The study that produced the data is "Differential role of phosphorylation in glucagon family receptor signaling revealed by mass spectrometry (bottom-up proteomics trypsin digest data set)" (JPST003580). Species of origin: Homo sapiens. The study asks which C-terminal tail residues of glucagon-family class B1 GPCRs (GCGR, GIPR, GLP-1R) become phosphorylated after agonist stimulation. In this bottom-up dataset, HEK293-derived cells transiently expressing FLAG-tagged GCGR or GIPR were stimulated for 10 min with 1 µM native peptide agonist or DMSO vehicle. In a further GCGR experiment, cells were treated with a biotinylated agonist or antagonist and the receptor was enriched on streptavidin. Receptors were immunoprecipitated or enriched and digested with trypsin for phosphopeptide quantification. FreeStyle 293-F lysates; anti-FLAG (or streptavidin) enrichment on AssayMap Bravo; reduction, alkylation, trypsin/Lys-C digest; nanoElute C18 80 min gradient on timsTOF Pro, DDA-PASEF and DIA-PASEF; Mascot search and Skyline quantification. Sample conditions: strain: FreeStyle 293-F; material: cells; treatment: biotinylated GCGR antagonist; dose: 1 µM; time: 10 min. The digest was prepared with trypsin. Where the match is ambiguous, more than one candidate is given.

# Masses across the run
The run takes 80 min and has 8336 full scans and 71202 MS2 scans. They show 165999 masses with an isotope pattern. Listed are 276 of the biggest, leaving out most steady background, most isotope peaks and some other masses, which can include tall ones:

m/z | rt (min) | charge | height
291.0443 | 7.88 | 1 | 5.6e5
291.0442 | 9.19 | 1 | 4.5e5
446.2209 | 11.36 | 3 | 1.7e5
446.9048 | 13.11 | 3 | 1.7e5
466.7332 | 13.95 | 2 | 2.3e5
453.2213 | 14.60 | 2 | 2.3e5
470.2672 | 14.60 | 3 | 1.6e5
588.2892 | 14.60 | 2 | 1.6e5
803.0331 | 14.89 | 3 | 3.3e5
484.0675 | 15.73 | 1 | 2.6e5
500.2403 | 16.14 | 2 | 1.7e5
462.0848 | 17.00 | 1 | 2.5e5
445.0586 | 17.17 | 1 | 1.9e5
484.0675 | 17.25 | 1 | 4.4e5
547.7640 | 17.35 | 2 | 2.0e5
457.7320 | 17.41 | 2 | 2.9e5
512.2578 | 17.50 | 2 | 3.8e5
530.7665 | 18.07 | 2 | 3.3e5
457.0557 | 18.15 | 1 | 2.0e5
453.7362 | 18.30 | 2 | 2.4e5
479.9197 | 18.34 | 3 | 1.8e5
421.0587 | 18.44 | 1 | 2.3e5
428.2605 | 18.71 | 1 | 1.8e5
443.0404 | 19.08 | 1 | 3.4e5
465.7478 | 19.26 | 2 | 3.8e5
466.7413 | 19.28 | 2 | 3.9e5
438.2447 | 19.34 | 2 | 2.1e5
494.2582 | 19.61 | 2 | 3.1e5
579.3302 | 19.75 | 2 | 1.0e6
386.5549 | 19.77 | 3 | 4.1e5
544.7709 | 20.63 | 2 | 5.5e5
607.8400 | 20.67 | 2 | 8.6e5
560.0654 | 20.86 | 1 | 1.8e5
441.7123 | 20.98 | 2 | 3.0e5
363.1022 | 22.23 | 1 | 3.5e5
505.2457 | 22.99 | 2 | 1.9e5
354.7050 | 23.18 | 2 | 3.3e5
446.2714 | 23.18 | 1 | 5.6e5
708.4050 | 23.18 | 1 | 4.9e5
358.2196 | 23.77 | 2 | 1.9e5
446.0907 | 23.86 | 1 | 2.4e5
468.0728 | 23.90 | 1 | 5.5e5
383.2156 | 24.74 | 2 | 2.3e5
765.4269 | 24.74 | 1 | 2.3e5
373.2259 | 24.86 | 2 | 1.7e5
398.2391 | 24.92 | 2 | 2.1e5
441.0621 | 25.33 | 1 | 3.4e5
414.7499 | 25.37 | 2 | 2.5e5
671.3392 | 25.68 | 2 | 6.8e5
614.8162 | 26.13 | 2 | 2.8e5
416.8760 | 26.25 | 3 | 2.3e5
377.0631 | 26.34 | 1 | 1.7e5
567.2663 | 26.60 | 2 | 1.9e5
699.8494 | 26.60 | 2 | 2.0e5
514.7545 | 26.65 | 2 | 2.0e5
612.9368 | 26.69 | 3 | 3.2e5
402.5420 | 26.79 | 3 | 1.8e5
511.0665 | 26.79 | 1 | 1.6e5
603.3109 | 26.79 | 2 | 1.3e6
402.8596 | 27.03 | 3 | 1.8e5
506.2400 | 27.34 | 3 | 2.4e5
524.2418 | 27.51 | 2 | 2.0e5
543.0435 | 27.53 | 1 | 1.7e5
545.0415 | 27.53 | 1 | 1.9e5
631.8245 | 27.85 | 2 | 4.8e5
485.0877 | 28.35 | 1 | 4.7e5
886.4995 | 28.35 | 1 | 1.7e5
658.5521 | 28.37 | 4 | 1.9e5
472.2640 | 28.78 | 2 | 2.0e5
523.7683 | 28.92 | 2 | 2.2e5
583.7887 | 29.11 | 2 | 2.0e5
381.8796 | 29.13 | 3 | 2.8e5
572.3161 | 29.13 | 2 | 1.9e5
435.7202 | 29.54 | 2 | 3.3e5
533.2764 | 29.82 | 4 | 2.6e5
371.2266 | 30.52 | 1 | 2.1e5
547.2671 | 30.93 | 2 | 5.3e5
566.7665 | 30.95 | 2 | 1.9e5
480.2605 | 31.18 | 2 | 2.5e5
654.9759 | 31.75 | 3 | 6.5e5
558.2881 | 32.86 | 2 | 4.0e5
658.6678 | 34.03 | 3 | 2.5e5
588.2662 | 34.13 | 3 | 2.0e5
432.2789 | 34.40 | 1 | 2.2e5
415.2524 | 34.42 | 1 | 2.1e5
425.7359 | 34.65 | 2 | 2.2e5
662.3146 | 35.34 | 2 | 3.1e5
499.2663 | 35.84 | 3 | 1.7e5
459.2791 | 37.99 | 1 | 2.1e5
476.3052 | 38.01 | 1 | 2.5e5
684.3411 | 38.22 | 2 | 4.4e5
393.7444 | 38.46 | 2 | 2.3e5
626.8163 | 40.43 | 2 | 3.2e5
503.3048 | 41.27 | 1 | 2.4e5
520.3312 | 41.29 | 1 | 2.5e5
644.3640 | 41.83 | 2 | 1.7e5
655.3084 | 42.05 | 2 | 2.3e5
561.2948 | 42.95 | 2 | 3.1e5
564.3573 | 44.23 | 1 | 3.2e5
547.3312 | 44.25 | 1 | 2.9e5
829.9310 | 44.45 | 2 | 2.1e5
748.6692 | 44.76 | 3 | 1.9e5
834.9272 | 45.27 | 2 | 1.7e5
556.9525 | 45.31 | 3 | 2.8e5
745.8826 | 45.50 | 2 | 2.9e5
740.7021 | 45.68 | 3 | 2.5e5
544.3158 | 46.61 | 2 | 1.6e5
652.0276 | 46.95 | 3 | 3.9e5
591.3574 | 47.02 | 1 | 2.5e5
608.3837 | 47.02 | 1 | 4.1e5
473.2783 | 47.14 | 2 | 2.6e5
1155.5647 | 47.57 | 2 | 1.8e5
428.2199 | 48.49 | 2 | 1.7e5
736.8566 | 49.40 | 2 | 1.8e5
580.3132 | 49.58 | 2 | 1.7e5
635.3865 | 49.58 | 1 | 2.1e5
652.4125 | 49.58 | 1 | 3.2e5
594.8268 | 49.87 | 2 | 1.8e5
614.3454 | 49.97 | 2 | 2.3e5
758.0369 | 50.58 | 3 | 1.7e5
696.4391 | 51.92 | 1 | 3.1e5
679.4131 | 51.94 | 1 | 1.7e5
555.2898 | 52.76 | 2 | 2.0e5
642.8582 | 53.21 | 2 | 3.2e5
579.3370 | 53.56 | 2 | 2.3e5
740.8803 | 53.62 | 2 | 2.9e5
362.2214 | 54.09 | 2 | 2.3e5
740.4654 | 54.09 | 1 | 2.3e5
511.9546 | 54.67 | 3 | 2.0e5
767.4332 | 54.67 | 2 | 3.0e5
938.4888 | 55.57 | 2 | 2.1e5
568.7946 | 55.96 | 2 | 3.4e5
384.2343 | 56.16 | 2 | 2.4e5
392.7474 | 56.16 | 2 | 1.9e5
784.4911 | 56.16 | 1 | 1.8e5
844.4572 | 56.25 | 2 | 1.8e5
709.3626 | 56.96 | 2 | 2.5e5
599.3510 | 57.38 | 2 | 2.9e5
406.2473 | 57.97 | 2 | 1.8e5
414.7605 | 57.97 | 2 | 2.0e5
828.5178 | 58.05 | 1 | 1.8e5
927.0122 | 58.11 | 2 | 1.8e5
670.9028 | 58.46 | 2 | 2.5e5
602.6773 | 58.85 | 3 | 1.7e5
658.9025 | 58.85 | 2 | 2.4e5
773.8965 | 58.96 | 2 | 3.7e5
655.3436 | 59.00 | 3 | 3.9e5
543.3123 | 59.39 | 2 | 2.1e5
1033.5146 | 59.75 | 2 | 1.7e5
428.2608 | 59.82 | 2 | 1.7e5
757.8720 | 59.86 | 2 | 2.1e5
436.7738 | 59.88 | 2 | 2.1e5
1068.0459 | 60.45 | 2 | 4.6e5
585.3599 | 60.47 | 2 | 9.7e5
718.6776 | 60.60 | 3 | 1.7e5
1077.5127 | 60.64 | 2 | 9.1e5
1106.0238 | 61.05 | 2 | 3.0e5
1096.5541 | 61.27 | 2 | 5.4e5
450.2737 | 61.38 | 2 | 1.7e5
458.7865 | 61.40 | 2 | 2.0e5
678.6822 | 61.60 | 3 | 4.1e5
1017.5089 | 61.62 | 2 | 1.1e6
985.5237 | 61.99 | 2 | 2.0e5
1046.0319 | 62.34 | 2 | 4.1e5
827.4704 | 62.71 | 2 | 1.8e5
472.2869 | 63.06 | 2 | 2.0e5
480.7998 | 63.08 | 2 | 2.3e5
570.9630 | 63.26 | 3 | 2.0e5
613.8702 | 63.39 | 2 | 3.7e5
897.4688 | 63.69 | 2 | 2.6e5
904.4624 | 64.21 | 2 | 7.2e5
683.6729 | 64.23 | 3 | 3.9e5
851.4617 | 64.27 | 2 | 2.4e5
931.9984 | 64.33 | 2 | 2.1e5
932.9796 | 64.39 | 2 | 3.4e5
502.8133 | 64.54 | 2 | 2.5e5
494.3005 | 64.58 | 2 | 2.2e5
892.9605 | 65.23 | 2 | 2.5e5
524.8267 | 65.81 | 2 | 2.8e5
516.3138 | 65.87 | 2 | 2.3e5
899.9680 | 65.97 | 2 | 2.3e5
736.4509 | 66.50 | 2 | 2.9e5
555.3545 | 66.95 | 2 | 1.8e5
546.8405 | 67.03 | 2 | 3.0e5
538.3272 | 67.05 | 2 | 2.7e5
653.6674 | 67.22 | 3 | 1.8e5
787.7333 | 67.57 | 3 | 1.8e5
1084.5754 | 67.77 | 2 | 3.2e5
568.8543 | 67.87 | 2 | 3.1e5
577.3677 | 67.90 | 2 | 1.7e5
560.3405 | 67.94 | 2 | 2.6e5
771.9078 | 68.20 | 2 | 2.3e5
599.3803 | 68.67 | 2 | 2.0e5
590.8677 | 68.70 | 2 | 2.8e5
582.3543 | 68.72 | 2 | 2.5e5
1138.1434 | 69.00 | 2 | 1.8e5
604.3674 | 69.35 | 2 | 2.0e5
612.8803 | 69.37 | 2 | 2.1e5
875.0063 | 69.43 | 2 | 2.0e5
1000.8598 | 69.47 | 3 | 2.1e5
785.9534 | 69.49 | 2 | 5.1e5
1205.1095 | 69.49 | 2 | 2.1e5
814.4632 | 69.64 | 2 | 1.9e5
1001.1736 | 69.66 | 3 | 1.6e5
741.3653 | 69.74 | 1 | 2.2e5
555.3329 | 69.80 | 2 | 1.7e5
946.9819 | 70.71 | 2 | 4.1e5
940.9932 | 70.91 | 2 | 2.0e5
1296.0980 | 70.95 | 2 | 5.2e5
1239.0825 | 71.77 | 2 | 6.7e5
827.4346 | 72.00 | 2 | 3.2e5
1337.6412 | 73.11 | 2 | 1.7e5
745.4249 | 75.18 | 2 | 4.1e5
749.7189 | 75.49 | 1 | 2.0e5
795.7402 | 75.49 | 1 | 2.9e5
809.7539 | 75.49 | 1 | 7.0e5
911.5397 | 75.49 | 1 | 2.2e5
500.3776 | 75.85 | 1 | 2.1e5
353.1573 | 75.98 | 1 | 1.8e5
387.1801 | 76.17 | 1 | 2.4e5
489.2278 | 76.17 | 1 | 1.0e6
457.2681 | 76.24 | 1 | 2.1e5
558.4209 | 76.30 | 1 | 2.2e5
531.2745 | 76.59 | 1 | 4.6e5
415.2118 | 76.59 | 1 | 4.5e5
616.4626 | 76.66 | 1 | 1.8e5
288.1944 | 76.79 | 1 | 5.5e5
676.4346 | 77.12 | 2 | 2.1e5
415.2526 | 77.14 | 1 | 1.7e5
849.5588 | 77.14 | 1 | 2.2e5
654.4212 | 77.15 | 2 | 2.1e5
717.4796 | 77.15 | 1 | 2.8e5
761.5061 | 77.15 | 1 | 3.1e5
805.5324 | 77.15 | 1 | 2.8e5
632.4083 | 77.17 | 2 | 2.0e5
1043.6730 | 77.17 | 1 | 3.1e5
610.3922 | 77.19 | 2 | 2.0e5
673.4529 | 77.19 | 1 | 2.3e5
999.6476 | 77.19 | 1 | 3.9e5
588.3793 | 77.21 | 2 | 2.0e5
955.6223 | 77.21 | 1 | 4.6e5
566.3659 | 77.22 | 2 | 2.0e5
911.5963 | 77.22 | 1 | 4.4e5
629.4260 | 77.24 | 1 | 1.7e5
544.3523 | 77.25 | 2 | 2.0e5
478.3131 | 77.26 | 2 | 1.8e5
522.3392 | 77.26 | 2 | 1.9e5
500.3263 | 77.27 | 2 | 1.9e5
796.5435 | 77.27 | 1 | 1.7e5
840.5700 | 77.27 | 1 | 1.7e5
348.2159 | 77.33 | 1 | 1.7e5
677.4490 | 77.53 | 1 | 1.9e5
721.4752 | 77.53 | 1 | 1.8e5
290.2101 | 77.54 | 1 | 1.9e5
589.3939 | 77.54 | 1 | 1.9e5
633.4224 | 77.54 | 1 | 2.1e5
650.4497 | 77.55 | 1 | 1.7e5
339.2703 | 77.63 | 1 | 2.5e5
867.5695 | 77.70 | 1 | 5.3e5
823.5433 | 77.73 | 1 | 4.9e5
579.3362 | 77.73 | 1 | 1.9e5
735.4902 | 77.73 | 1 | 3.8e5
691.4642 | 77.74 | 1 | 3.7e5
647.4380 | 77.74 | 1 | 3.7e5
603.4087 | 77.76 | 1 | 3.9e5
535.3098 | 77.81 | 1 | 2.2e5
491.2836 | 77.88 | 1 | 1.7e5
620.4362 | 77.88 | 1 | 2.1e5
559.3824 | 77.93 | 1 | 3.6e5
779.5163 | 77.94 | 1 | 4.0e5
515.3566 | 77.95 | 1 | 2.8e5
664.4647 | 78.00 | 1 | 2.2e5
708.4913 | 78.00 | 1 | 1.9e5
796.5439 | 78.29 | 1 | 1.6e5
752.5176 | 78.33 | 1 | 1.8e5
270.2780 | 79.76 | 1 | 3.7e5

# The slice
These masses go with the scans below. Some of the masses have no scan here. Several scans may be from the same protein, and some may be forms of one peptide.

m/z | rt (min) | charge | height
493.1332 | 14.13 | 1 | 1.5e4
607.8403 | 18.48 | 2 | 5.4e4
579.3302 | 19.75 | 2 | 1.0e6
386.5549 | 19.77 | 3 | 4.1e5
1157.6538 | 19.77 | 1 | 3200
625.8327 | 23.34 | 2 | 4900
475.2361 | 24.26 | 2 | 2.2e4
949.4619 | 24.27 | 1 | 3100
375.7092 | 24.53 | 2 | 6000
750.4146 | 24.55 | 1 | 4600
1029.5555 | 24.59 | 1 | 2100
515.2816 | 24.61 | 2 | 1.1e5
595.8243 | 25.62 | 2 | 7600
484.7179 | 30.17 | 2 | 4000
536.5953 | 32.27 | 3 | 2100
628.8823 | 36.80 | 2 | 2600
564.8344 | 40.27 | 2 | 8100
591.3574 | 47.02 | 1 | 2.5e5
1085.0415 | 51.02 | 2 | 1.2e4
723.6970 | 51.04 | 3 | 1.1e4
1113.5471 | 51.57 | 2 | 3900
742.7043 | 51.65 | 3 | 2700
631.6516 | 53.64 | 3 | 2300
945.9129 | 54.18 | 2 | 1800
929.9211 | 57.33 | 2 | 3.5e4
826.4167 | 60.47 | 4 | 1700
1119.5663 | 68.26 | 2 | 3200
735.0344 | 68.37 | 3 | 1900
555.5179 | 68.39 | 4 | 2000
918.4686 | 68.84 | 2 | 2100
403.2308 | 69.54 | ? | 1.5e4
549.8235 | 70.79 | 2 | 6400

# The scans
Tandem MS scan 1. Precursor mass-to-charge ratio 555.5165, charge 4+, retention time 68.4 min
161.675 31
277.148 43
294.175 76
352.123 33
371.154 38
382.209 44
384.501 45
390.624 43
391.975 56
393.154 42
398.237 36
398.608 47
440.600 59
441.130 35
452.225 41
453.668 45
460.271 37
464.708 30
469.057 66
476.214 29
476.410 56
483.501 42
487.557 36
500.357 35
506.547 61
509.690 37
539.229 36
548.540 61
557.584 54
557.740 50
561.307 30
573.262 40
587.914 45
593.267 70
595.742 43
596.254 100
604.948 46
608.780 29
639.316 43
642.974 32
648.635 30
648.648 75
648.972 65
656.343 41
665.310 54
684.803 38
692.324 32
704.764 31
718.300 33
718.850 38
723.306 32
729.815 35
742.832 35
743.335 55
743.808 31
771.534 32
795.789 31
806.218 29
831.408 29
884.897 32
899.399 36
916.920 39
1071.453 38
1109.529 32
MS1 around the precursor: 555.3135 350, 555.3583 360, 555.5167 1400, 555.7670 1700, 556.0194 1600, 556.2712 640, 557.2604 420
Fragment matches:
665.31 y12(2+)
729.82 y13(2+)
561.31 b5
Candidate sequences:
1. LYIGNLSENAAPSDLESIFK + a calcium ion in place of two protons (+37.947 Da) (site open) (confidence 40%)

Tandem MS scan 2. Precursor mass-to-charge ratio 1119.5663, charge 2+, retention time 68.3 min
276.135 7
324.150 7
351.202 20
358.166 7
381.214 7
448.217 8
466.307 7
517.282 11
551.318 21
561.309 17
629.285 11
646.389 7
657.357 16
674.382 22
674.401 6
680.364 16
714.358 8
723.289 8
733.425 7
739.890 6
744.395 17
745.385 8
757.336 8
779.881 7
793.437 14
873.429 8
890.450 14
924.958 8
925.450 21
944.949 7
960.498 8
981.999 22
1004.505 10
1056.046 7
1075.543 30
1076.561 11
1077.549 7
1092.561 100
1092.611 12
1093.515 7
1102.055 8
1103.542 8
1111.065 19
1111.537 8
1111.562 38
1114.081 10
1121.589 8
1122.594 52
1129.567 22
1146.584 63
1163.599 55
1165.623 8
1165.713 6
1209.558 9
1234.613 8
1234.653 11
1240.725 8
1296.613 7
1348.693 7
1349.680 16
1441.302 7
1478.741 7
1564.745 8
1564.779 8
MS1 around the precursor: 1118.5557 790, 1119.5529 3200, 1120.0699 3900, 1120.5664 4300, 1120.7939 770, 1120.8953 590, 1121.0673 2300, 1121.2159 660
Fragment matches: no ion series assigned
Candidate sequences: no confident match

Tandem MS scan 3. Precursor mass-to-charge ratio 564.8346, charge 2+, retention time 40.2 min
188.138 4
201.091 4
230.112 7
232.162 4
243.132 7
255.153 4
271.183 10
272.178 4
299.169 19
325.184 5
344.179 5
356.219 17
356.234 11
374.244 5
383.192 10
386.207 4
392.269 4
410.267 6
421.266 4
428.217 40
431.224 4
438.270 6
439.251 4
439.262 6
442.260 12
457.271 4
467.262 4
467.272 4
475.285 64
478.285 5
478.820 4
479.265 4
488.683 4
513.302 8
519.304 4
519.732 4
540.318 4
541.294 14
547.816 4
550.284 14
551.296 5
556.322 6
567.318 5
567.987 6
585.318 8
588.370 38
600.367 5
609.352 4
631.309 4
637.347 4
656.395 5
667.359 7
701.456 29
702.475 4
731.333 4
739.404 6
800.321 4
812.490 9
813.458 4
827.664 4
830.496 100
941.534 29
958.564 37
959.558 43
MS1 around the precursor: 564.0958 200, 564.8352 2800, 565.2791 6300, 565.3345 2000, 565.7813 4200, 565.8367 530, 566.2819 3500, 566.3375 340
Fragment matches:
374.24 y3
475.29 y4
588.37 y5
701.46 y6
830.50 y7
958.56 y8
299.17 b2
428.22 b3
541.29 b4
457.27 y4-H2O
812.49 y7-H2O
813.46 y7-NH3
941.53 y8-NH3
637.35 b5-NH3
513.30 a4
556.32 p-NH3(2+)
230.11 int(TQ)
243.13 int(EI)
356.22 int(EIL)
Candidate sequences:
1. [+57.0215]-IQEILTQVK (confidence 90%)

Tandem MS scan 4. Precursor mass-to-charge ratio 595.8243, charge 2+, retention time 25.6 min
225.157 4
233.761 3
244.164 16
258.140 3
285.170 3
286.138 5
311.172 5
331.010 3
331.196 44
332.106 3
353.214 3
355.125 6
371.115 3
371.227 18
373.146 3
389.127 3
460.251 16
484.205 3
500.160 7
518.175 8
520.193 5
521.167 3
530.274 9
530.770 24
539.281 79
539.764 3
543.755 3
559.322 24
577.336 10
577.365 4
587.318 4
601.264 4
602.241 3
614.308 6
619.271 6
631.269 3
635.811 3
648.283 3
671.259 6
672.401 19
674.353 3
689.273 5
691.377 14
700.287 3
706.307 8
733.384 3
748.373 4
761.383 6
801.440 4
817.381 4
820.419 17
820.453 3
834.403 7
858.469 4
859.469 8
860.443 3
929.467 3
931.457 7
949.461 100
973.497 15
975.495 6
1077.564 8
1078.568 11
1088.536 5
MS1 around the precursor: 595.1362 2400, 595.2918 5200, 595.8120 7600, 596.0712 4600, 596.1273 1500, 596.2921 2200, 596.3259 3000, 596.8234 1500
Fragment matches:
244.16 y2
331.20 y3
577.34 y5
691.38 y6
820.42 y7
949.46 y8
1077.56 y9
539.28 y9(2+)
371.23 b3
614.31 b5
761.38 b6
860.44 b7
559.32 y5-H2O
674.35 y6-NH3
931.46 y8-H2O
530.27 y9-H2O(2+)
530.77 y9-NH3(2+)
225.16 b2-NH3
353.21 b3-H2O
929.47 b8-H2O
733.38 a6
587.32 p-NH3(2+)
Candidate sequences:
1. IKEENFVSPK (confidence 99%)
Looks chimeric with: SEDGEIVSTPR (2+, m/z 595.29): b3 332.11, b4 389.13, y4 460.25, b5 518.18, y6 672.40, y7 801.44, y8 858.47, y9 973.50

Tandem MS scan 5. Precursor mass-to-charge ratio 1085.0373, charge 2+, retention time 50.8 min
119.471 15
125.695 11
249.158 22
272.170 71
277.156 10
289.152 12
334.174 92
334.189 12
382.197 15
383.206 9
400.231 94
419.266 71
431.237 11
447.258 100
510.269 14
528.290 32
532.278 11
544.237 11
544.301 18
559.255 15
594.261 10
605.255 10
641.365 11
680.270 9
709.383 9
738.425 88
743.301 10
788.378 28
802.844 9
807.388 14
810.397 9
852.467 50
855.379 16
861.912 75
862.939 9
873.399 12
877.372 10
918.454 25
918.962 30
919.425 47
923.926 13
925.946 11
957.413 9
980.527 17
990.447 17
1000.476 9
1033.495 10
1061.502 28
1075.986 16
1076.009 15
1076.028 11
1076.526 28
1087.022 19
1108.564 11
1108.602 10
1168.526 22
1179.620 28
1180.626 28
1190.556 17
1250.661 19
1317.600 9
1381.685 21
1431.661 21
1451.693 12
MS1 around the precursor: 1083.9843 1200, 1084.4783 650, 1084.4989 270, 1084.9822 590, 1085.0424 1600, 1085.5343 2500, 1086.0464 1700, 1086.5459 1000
Fragment matches:
272.17 y2
400.23 y3
528.29 y4
641.37 y5
738.43 y6
852.47 y7
980.53 y8
1108.60 y9
1179.62 y10
1250.66 y11
1381.69 y12
861.91 y15(2+)
918.45 y16(2+)
334.17 b3
447.26 b4
788.38 b7
919.43 b8
990.45 b9
1061.50 b10
1317.60 b12
1431.66 b13
383.21 y3-NH3
419.27 a4
1033.50 a10
1076.03 p-H2O(2+)
1076.53 p-NH3(2+)
249.16 int(YI-CO)
277.16 int(YI)
918.96 y16(2+) M+1
1180.63 y10 M+1
Candidate sequences:
1. VAYIPDEMAAQQNPLQQPR (confidence 99%)

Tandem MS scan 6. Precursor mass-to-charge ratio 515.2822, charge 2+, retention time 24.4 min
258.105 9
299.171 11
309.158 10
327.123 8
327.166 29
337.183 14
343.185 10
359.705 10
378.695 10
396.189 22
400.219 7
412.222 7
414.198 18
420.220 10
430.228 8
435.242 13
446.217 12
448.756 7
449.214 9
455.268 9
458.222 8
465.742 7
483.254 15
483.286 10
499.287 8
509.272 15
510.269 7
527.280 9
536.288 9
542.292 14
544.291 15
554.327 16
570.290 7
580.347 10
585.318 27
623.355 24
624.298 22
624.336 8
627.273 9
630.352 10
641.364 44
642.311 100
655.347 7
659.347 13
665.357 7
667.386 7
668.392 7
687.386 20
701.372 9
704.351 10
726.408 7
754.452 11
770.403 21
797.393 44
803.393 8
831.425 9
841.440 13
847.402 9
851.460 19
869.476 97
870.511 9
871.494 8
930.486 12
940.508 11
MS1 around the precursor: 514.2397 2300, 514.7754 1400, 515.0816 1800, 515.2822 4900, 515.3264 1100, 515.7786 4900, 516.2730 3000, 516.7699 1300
Fragment matches:
930.49 y10
465.74 y10(2+)
483.29 b5
554.33 b6
641.36 b7
754.45 b8
869.48 b9
435.24 b9(2+)
940.51 b10
258.11 y3-H2O
458.22 y5-H2O
623.36 b7-H2O
624.34 b7-NH3
851.46 b9-H2O
327.17 int(PSAA)
414.20 int(PSAAS)
527.28 int(PSAASI)
Candidate sequences:
1. VKPSAASIDAA (confidence 99%)

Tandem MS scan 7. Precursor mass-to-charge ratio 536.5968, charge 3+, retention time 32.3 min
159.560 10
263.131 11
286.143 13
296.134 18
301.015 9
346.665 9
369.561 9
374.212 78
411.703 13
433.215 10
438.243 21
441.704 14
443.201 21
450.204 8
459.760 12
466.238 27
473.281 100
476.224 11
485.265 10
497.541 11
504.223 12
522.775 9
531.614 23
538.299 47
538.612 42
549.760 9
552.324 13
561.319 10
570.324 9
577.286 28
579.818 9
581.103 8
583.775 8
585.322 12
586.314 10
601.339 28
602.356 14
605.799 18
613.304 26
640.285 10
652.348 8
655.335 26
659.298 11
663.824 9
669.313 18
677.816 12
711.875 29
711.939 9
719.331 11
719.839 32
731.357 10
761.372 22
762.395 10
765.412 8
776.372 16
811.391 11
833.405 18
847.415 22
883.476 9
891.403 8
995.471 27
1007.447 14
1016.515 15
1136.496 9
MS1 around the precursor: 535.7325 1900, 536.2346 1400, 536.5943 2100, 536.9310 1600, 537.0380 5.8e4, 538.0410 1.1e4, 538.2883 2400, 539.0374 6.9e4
Fragment matches:
374.21 y3
473.28 y4
601.34 y5
761.37 y6
995.47 y8
719.33 y12(2+)
466.24 b4
613.30 b5
776.37 b6
847.42 b7
1007.45 b8
504.22 b8(2+)
438.24 a4
296.13 int(TGH)
443.20 int(TGHF)
Candidate sequences:
1. [+57.0215]-ITGHFYAC[+57.0215]QVAQR (confidence 75%)
2. ITGH[+57.0215]FYAC[+57.0215]QVAQR (confidence 10%)
Too few site-determining ions to place the modification firmly.

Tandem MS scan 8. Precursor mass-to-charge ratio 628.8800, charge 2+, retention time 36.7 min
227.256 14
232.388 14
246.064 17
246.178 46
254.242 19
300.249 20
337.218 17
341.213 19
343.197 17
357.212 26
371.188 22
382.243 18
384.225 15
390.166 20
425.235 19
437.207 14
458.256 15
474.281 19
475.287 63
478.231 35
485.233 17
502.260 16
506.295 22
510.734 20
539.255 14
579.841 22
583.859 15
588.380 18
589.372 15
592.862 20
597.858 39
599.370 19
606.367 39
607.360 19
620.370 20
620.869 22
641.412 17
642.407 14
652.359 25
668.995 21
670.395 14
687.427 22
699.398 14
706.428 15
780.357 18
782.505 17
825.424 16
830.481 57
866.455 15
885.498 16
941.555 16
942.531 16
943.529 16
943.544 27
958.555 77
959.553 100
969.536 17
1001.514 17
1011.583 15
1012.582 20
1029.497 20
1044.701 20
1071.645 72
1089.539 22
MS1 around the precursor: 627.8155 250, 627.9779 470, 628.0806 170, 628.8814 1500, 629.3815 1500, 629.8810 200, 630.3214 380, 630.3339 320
Fragment matches:
246.18 y2
475.29 y4
958.56 y8
1071.65 y9
1011.58 b8
506.30 b8(2+)
357.21 y3-NH3
458.26 y4-NH3
620.37 p-NH3(2+)
343.20 int(LTQ)
620.87 p-NH3(2+) M+1
Candidate sequences:
1. [+57.0215]-KIQEILTQVK (confidence 85%)

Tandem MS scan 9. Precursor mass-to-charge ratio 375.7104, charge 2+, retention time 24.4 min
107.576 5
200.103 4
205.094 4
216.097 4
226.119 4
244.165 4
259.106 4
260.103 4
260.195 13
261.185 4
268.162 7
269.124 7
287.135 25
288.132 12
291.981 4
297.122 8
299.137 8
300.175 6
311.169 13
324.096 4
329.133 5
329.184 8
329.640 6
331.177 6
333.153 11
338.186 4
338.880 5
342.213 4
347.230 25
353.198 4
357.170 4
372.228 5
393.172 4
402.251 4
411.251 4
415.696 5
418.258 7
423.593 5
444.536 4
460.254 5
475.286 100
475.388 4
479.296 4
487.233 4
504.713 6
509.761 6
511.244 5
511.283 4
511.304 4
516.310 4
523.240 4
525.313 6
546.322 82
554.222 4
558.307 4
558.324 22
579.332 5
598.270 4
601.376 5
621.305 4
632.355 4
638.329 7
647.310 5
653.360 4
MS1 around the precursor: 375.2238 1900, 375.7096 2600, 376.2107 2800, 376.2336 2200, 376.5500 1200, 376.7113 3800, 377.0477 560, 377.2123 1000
Fragment matches:
260.20 y2
347.23 y3
418.26 y4
475.29 y5
546.32 y6
205.09 b1
333.15 b3
200.10 int(AGA)
216.10 int(GAS)
287.14 int(AGAS)
Candidate sequences:
1. [+57.0215]-FAGASIK (confidence 90%)

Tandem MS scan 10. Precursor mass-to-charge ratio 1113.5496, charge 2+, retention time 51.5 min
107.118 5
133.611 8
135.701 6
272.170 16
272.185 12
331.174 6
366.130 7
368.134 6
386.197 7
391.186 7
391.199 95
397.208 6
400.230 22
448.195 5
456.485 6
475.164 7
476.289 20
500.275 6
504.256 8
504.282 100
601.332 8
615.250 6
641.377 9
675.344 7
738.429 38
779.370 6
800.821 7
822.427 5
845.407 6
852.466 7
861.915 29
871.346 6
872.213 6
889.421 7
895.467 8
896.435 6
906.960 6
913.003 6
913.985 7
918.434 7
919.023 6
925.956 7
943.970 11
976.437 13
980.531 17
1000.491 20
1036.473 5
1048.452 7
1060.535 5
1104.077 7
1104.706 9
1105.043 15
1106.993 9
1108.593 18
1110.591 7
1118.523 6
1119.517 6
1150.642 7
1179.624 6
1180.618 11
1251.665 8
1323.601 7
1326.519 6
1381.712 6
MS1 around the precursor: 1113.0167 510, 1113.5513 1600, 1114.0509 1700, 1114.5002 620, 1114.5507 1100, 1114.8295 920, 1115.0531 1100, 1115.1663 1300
Against scan 5, this peptide measures about 57.02 Da heavier. Recurring here: that scan's y5, y6, y7, y8, y9, y10, y12 and y15(2+). Shifted by that mass: scan 5's b3 to 391.20, b4 to 504.28, b7 to 845.41, b8 to 976.44, b10 to 1118.52.
Fragment matches:
272.17 y2
400.23 y3
641.38 y5
738.43 y6
852.47 y7
980.53 y8
1108.59 y9
1179.62 y10
1381.71 y12
861.92 y15(2+)
391.20 b3
504.28 b4
601.33 b5
845.41 b7
976.44 b8
1118.52 b10
476.29 a4
1105.04 p-NH3(2+)
615.25 int(PDEMAA)
1119.52 b10 M+1
Candidate sequences:
1. [+57.0215]-VAYIPDEMAAQQNPLQQPR (confidence 75%)

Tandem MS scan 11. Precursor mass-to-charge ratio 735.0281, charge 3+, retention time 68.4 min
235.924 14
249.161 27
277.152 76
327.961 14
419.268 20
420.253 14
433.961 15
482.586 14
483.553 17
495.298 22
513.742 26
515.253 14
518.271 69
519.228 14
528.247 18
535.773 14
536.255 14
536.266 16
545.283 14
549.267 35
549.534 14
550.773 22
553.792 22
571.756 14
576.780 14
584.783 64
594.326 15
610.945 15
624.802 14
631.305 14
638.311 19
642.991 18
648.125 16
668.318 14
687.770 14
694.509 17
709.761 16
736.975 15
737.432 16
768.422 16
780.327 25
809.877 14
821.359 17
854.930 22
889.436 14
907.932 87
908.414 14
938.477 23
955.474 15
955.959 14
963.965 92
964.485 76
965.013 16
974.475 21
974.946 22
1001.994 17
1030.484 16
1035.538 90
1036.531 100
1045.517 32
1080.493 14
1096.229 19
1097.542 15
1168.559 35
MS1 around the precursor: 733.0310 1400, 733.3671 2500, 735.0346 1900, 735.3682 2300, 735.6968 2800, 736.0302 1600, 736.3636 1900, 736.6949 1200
Fragment matches:
938.48 y8
1035.54 y9
518.27 y9(2+)
553.79 y10(2+)
963.97 y18(2+)
1045.52 y19(2+)
277.15 b2
1097.54 b10
1168.56 b11
545.28 y10-NH3(2+)
955.47 y18-NH3(2+)
1080.49 b10-NH3
249.16 a2
Candidate sequences:
1. LYIGNLSENAAPSDLESIFK with a sodium ion in place of a proton (+21.982 Da) (unlocalised) (confidence 40%)

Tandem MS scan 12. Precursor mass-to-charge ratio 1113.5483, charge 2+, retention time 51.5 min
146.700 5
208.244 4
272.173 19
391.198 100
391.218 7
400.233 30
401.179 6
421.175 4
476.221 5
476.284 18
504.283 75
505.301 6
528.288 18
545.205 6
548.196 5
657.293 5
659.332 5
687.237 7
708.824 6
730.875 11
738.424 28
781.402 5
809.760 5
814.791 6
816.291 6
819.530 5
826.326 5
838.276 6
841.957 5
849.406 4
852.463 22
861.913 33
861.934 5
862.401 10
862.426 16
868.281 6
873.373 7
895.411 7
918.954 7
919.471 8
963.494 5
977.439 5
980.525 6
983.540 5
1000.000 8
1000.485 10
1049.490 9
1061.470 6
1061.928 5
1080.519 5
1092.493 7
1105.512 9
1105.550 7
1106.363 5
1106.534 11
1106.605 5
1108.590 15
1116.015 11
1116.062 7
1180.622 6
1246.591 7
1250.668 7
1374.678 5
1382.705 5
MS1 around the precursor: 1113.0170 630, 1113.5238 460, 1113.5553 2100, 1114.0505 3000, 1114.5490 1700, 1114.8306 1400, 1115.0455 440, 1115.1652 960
Relative to scan 5, this peptide measures about 57.02 Da heavier. Recurring here: scan 5's y3, y4, y6, y7, y8, y9, y11 and y15(2+). Shifted by that mass: that scan's b3 to 391.20, b4 to 504.28.
Fragment matches:
272.17 y2
400.23 y3
528.29 y4
738.42 y6
852.46 y7
980.53 y8
1108.59 y9
1250.67 y11
861.91 y15(2+)
1000.00 y17(2+)
391.20 b3
504.28 b4
1246.59 b11
963.49 y8-NH3
Candidate sequences:
1. [+57.0215]-VAYIPDEMAAQQNPLQQPR (confidence 75%)

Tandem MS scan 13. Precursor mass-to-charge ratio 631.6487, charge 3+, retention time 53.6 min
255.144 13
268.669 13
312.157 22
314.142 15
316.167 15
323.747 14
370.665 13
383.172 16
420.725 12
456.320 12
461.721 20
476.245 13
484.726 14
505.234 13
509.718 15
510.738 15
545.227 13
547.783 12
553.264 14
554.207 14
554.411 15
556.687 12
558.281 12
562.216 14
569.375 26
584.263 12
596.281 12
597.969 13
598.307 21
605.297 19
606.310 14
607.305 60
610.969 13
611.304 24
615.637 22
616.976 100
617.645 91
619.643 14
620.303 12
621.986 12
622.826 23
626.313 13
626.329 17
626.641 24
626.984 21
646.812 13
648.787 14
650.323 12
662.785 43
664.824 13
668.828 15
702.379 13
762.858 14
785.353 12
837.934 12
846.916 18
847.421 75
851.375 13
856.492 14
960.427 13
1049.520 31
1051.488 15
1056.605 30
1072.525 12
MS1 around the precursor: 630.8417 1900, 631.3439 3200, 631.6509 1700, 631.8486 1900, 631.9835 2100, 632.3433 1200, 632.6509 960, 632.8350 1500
Fragment matches: no ion series assigned
Candidate sequences: not identified

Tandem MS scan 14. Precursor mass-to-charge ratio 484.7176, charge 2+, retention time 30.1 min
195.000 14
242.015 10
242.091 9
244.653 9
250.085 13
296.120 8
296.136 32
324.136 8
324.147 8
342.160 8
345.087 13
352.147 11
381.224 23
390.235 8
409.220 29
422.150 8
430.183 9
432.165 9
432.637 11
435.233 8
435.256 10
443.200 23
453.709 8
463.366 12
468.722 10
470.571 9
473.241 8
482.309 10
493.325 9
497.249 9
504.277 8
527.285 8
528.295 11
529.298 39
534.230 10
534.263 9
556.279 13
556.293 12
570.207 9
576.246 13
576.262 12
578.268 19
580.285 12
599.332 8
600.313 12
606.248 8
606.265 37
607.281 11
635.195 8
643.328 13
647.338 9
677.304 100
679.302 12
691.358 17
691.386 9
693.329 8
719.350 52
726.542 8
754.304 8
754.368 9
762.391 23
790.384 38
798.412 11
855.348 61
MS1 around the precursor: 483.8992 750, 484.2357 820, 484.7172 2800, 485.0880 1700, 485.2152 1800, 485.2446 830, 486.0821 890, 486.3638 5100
Fragment matches:
250.09 y2
754.30 y6
855.35 y7
409.22 b4
556.29 b5
719.35 b6
790.38 b7
381.22 a4
528.30 a5
691.36 a6
762.39 a7
296.14 int(TGH)
Candidate sequences:
1. ITGHFYAC[+57.0215] (confidence 99%)

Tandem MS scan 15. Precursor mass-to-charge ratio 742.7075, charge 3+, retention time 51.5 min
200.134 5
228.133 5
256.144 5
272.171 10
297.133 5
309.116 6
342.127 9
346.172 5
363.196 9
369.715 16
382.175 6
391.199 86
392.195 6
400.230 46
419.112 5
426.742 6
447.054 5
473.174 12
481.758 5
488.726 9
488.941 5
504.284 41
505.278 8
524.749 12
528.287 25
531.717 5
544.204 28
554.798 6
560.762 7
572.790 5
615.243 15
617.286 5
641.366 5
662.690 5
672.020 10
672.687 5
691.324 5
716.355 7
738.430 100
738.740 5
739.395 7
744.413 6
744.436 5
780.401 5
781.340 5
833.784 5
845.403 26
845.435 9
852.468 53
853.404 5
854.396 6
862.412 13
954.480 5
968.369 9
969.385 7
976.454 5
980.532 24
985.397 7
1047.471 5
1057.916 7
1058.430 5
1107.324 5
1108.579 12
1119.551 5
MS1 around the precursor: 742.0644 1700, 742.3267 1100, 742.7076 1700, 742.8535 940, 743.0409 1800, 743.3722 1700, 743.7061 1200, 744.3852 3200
Against scan 5, this peptide measures about 57.04 Da heavier. Recurring here: scan 5's y2, y3, y4, y5, y6, y7, y8 and y9. Moved by the same mass: that scan's b7 to 845.40, b8 to 976.45, b9 to 1047.47.
Fragment matches:
272.17 y2
400.23 y3
528.29 y4
641.37 y5
738.43 y6
369.72 y6(2+)
852.47 y7
426.74 y7(2+)
980.53 y8
1108.58 y9
554.80 y9(2+)
228.13 b2
391.20 b3
504.28 b4
716.36 b6
845.40 b7
976.45 b8
1047.47 b9
853.40 y15-NH3(2+)
363.20 a3
342.13 int(PDE)
544.20 int(PDEMA)
615.24 int(PDEMAA)
Candidate sequences:
1. [+57.0215]-VAYIPDEMAAQQNPLQQPR (confidence 75%)

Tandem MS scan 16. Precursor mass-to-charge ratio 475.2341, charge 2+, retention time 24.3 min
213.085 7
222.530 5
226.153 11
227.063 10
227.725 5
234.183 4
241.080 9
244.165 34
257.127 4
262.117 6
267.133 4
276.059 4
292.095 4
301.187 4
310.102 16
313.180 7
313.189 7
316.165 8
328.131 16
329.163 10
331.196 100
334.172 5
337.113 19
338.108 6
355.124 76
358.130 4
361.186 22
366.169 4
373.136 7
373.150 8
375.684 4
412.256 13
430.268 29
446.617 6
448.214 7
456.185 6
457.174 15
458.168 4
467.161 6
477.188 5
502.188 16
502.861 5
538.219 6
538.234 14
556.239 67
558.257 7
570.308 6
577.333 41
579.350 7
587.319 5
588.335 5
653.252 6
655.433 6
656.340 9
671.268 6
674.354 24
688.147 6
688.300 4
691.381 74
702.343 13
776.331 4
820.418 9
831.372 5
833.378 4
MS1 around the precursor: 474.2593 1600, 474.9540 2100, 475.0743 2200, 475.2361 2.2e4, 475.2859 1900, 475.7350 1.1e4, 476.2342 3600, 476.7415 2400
Compared with scan 4, the neutral mass is about 241.18 Da lighter. Recurring here: scan 4's y2, y3, y5, y6 and y7. Shifted by that mass: that scan's b5 to 373.14 (b3 here).
Fragment matches:
244.17 y2
331.20 y3
430.27 y4
577.33 y5
691.38 y6
820.42 y7
373.14 b3
226.15 y2-H2O
313.19 y3-H2O
412.26 y4-H2O
674.35 y6-NH3
241.08 b2-H2O
355.12 b3-H2O
502.19 b4-H2O
688.30 b6-H2O
262.12 int(NF)
361.19 int(NFV)
Candidate sequences:
1. EENFVSPK (confidence 99%)

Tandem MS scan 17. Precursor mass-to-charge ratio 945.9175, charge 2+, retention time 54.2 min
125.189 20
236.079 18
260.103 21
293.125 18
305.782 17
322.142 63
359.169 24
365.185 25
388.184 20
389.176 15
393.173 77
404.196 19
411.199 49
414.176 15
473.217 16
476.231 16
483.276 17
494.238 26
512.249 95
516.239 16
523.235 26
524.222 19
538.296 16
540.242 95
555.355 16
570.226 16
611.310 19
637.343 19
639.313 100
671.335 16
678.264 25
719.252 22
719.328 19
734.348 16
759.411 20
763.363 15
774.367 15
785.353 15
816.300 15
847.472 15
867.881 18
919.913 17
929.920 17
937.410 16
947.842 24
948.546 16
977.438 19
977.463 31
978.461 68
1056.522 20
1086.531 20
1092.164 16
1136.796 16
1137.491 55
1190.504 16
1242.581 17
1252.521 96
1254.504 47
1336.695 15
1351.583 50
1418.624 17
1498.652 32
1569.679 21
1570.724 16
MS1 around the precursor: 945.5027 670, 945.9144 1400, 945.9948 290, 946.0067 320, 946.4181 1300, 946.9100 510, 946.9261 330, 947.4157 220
Fragment matches:
977.46 y8
1137.49 y9
1252.52 y10
1351.58 y11
1498.65 y12
1569.68 y13
785.35 y13(2+)
322.14 b3
393.17 b4
540.24 b5
639.31 b6
512.25 a5
937.41 p-NH3(2+)
Candidate sequences:
1. TGYAFVDC[+57.0215]PDESW[+31.9898]ALK (confidence 35%)

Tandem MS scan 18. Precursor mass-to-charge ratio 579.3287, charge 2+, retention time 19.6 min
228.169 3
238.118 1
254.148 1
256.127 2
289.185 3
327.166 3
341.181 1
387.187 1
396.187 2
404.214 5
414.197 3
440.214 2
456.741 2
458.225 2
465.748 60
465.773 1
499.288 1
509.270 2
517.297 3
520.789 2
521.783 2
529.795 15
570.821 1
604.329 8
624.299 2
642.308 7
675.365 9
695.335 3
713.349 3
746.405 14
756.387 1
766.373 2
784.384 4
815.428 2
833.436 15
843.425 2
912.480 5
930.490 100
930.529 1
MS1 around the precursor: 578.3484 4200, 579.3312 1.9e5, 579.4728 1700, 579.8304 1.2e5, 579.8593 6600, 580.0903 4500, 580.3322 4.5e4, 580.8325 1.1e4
Fragment matches:
289.19 y3
404.21 y4
517.30 y5
604.33 y6
675.37 y7
746.41 y8
833.44 y9
930.49 y10
465.75 y10(2+)
529.80 y11(2+)
228.17 b2
387.19 y4-NH3
499.29 y5-H2O
815.43 y9-H2O
912.48 y10-H2O
456.74 y10-H2O(2+)
520.79 y11-H2O(2+)
570.82 p-NH3(2+)
238.12 int(PSA-H2O)
256.13 int(PSA)
327.17 int(PSAA)
414.20 int(PSAAS)
Candidate sequences:
1. VKPSAASIDAAK (confidence 99%)

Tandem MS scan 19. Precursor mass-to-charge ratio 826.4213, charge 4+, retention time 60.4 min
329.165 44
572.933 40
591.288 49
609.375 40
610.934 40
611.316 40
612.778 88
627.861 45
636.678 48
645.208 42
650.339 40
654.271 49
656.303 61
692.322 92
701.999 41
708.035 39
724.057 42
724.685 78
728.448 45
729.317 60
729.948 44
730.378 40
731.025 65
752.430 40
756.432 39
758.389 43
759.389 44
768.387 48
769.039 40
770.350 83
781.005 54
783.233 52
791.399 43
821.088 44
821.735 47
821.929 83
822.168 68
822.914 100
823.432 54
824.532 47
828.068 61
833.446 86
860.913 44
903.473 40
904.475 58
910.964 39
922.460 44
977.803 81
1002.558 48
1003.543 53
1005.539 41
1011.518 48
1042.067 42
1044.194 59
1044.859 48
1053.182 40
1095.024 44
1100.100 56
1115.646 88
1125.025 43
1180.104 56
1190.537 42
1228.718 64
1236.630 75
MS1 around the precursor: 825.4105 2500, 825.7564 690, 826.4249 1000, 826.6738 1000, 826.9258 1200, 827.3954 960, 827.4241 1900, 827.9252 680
Fragment matches:
903.47 y8
1002.56 y9
1115.65 y10
1228.72 y11
1236.63 y22(2+)
692.32 b18(3+)
821.93 p-H2O(4+)
822.17 p-NH3(4+)
Candidate sequences:
1. [+57.0215]-TAVIDHHNYDISDLGQHTLIVADTENLLK (confidence 10%)
2. TAVIDH[+57.0215]HNYDISDLGQHTLIVADTENLLK (confidence 5%)
3. TAVIDHH[+57.0215]NYDISDLGQHTLIVADTENLLK (confidence 5%)
4. TAVIDHHNYDISDLGQH[+57.0215]TLIVADTENLLK (confidence 5%)
Too few site-determining ions to place the modification firmly.

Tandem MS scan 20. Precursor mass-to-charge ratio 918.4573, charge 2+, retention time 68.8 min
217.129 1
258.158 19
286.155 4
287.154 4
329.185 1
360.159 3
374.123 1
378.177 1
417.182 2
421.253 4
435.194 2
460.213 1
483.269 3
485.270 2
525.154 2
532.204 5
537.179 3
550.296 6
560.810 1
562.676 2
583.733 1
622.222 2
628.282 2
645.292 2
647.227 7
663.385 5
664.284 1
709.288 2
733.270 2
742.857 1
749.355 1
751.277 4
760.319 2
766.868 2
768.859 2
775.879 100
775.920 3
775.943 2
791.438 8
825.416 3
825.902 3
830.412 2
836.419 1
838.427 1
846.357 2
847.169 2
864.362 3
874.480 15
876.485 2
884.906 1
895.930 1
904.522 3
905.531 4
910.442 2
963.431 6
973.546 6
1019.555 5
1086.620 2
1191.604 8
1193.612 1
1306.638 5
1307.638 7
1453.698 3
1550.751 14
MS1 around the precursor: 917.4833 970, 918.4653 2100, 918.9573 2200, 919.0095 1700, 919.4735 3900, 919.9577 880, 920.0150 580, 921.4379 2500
Fragment matches:
421.25 y3
550.30 y4
663.39 y5
791.44 y6
904.52 y7
1019.56 y8
1191.60 y10
1306.64 y11
1453.70 y12
1550.75 y13
775.88 y13(2+)
825.42 y14(2+)
286.16 b2
645.29 b5
766.87 y13-H2O(2+)
258.16 a2
532.20 int(PFDGD)
647.23 int(PFDGDD)
905.53 y7 M+1
1307.64 y11 M+1
Candidate sequences:
1. WVPFDGDDIQLEFVR (confidence 99%)

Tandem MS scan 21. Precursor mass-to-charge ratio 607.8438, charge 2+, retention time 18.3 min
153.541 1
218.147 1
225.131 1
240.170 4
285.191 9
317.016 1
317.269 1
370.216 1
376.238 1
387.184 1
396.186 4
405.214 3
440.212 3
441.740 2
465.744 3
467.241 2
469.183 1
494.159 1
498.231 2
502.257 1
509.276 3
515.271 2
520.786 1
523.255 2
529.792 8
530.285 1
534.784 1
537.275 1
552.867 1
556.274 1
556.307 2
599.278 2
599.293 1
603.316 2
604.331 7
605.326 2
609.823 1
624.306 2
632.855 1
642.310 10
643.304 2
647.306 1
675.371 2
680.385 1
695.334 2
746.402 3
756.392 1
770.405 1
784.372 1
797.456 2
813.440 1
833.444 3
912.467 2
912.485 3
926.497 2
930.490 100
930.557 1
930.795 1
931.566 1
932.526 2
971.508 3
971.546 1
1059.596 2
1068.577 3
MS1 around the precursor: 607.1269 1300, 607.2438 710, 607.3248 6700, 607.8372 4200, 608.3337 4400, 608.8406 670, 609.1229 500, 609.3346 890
Against scan 18, the neutral mass is about 57.03 Da heavier. The peaks in common include that scan's y6, y7, y8, y9, y10, y10(2+) and y11(2+). Shifted by that mass: scan 18's b2 to 285.19.
Fragment matches:
218.15 y2
604.33 y6
675.37 y7
746.40 y8
833.44 y9
930.49 y10
465.74 y10(2+)
529.79 y11(2+)
285.19 b2
926.50 b9
1068.58 b11
534.78 b11(2+)
387.18 y4-NH3
912.49 y10-H2O
520.79 y11-H2O(2+)
680.39 b7-H2O
Candidate sequences:
1. [+57.0215]-VKPSAASIDAAK (confidence 80%)

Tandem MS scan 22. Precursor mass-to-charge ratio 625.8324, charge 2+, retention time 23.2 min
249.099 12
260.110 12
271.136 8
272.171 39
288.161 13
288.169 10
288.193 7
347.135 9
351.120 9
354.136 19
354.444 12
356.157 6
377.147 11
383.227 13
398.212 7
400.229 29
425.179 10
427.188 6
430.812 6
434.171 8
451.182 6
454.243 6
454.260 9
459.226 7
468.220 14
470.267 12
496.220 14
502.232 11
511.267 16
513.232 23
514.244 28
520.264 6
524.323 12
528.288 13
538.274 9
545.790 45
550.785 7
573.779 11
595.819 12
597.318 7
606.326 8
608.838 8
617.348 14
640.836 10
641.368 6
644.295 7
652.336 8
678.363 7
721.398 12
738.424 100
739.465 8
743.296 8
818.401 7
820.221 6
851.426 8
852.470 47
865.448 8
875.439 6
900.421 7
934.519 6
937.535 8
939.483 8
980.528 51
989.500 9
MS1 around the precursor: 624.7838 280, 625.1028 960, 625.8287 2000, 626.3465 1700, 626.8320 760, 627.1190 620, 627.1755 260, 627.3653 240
Against scan 5, the neutral mass is about 918.41 Da lighter. Recurring here: scan 5's y2, y3, y4, y5, y6, y7 and y8.
Fragment matches:
272.17 y2
400.23 y3
528.29 y4
641.37 y5
738.42 y6
852.47 y7
980.53 y8
271.14 b3
513.23 b5
851.43 b8
511.27 y4-NH3
721.40 y6-NH3
496.22 b5-NH3
468.22 int(QQNP)
Candidate sequences:
1. AAQQNPLQQPR (confidence 99%)

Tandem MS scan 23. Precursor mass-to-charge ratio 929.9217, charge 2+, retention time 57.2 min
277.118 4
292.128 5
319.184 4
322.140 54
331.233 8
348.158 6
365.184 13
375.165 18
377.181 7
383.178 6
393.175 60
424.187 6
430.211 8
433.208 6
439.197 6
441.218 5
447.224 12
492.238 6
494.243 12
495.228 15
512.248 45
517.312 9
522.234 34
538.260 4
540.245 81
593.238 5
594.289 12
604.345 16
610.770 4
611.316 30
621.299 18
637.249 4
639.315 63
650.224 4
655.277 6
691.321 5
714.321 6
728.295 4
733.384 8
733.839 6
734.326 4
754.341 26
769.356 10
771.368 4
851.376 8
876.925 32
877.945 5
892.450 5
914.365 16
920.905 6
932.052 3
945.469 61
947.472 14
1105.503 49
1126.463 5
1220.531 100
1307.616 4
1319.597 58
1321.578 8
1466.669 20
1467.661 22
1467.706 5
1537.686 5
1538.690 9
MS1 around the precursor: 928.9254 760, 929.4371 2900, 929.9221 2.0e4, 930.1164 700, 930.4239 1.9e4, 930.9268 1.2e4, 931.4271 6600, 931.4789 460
Fragment matches:
331.23 y3
517.31 y4
604.35 y5
733.38 y6
945.47 y8
1105.50 y9
1220.53 y10
610.77 y10(2+)
1319.60 y11
1466.67 y12
733.84 y12(2+)
1537.69 y13
769.36 y13(2+)
322.14 b3
393.18 b4
540.25 b5
639.32 b6
754.34 b7
914.37 b8
1126.46 b10
375.17 b4-H2O
522.23 b5-H2O
621.30 b6-H2O
365.18 a4
512.25 a5
611.32 a6
920.91 p-H2O(2+)
292.13 int(GYA)
433.21 int(AFVD)
439.20 int(GYAF)
1467.66 y12 M+1
Candidate sequences:
1. TGYAFVDC[+57.0215]PDESWALK (confidence 99%)

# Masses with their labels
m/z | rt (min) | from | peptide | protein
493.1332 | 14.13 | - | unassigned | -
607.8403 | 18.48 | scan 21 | [+57.0215]-VKPSAASIDAAK (uncertain) | Streptavidin (P22629) of Streptomyces avidinii, a contaminant, if the peptide is right
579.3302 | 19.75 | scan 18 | VKPSAASIDAAK | Streptavidin (P22629) of Streptomyces avidinii, a contaminant
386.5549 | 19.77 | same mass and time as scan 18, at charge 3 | VKPSAASIDAAK | Streptavidin (P22629) of Streptomyces avidinii, a contaminant
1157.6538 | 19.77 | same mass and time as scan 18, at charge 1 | VKPSAASIDAAK | Streptavidin (P22629) of Streptomyces avidinii, a contaminant
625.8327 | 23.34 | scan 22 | AAQQNPLQQPR | IGF2BP3
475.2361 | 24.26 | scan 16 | EENFVSPK | IGF2BP3
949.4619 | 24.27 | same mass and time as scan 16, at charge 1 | EENFVSPK | IGF2BP3
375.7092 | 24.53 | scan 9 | [+57.0215]-FAGASIK | IGF2BP3 (or a close relative)
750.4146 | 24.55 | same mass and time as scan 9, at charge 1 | [+57.0215]-FAGASIK | IGF2BP3 (or a close relative)
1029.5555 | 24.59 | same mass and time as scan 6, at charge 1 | VKPSAASIDAA | Streptavidin (P22629) of Streptomyces avidinii, a contaminant
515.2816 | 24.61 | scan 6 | VKPSAASIDAA | Streptavidin (P22629) of Streptomyces avidinii, a contaminant
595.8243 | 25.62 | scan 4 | IKEENFVSPK | IGF2BP3
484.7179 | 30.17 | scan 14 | ITGHFYAC[+57.0215] | IGF2BP3
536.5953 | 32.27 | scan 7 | [+57.0215]-ITGHFYAC[+57.0215]QVAQR (site uncertain) | IGF2BP3
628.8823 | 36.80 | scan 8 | [+57.0215]-KIQEILTQVK | IGF2BP3
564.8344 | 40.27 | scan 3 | [+57.0215]-IQEILTQVK | IGF2BP3
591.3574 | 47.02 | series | likely an ethoxylated polymer, in a series 44.026 Da apart in neutral mass | -
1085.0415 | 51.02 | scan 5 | VAYIPDEMAAQQNPLQQPR | IGF2BP3
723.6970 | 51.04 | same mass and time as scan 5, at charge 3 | VAYIPDEMAAQQNPLQQPR | IGF2BP3
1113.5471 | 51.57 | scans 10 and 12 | [+57.0215]-VAYIPDEMAAQQNPLQQPR (uncertain) | IGF2BP3, if the peptide is right
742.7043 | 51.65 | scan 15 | [+57.0215]-VAYIPDEMAAQQNPLQQPR (uncertain) | IGF2BP3, if the peptide is right
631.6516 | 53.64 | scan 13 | unassigned | -
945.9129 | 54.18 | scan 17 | TGYAFVDC[+57.0215]PDESW[+31.9898]ALK (only a guess) | IGF2BP3, if the peptide is right
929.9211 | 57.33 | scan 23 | TGYAFVDC[+57.0215]PDESWALK | IGF2BP3
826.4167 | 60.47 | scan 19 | [+57.0215]-TAVIDHHNYDISDLGQHTLIVADTENLLK (only a guess) | DDOST, if the peptide is right
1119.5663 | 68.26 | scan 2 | unassigned | -
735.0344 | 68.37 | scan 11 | LYIGNLSENAAPSDLESIFK and a sodium ion in place of a proton (+21.982 Da), position not fixed by the fragments (only a guess) | IGF2BP3, if the peptide is right
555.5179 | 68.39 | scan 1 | LYIGNLSENAAPSDLESIFK with a calcium ion in place of two protons (+37.947 Da) (unlocalised) (only a guess) | IGF2BP3, if the peptide is right
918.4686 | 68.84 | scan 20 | WVPFDGDDIQLEFVR | DDOST
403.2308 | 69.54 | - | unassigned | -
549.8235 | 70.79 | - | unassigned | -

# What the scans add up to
- Scans 3, 4, 5, 7, 8, 9, 14, 16, 22 and 23: 10 peptides of Insulin-like growth factor 2 mRNA-binding protein 3 (IGF2BP3, O00425). These scans cover residues 37-52, 151-169, 434-440, 474-483 and 539-561 of its 579 residues. 1 of the peptides could also come from a close relative. Scans 1, 10, 11, 12, 15 and 17 may belong here too.
- Scans 6 and 18: 2 peptides of Streptavidin (P22629, Streptomyces avidinii), a common contaminant. These scans cover residues 157-168 of its 183 residues. Scan 21 may belong here too.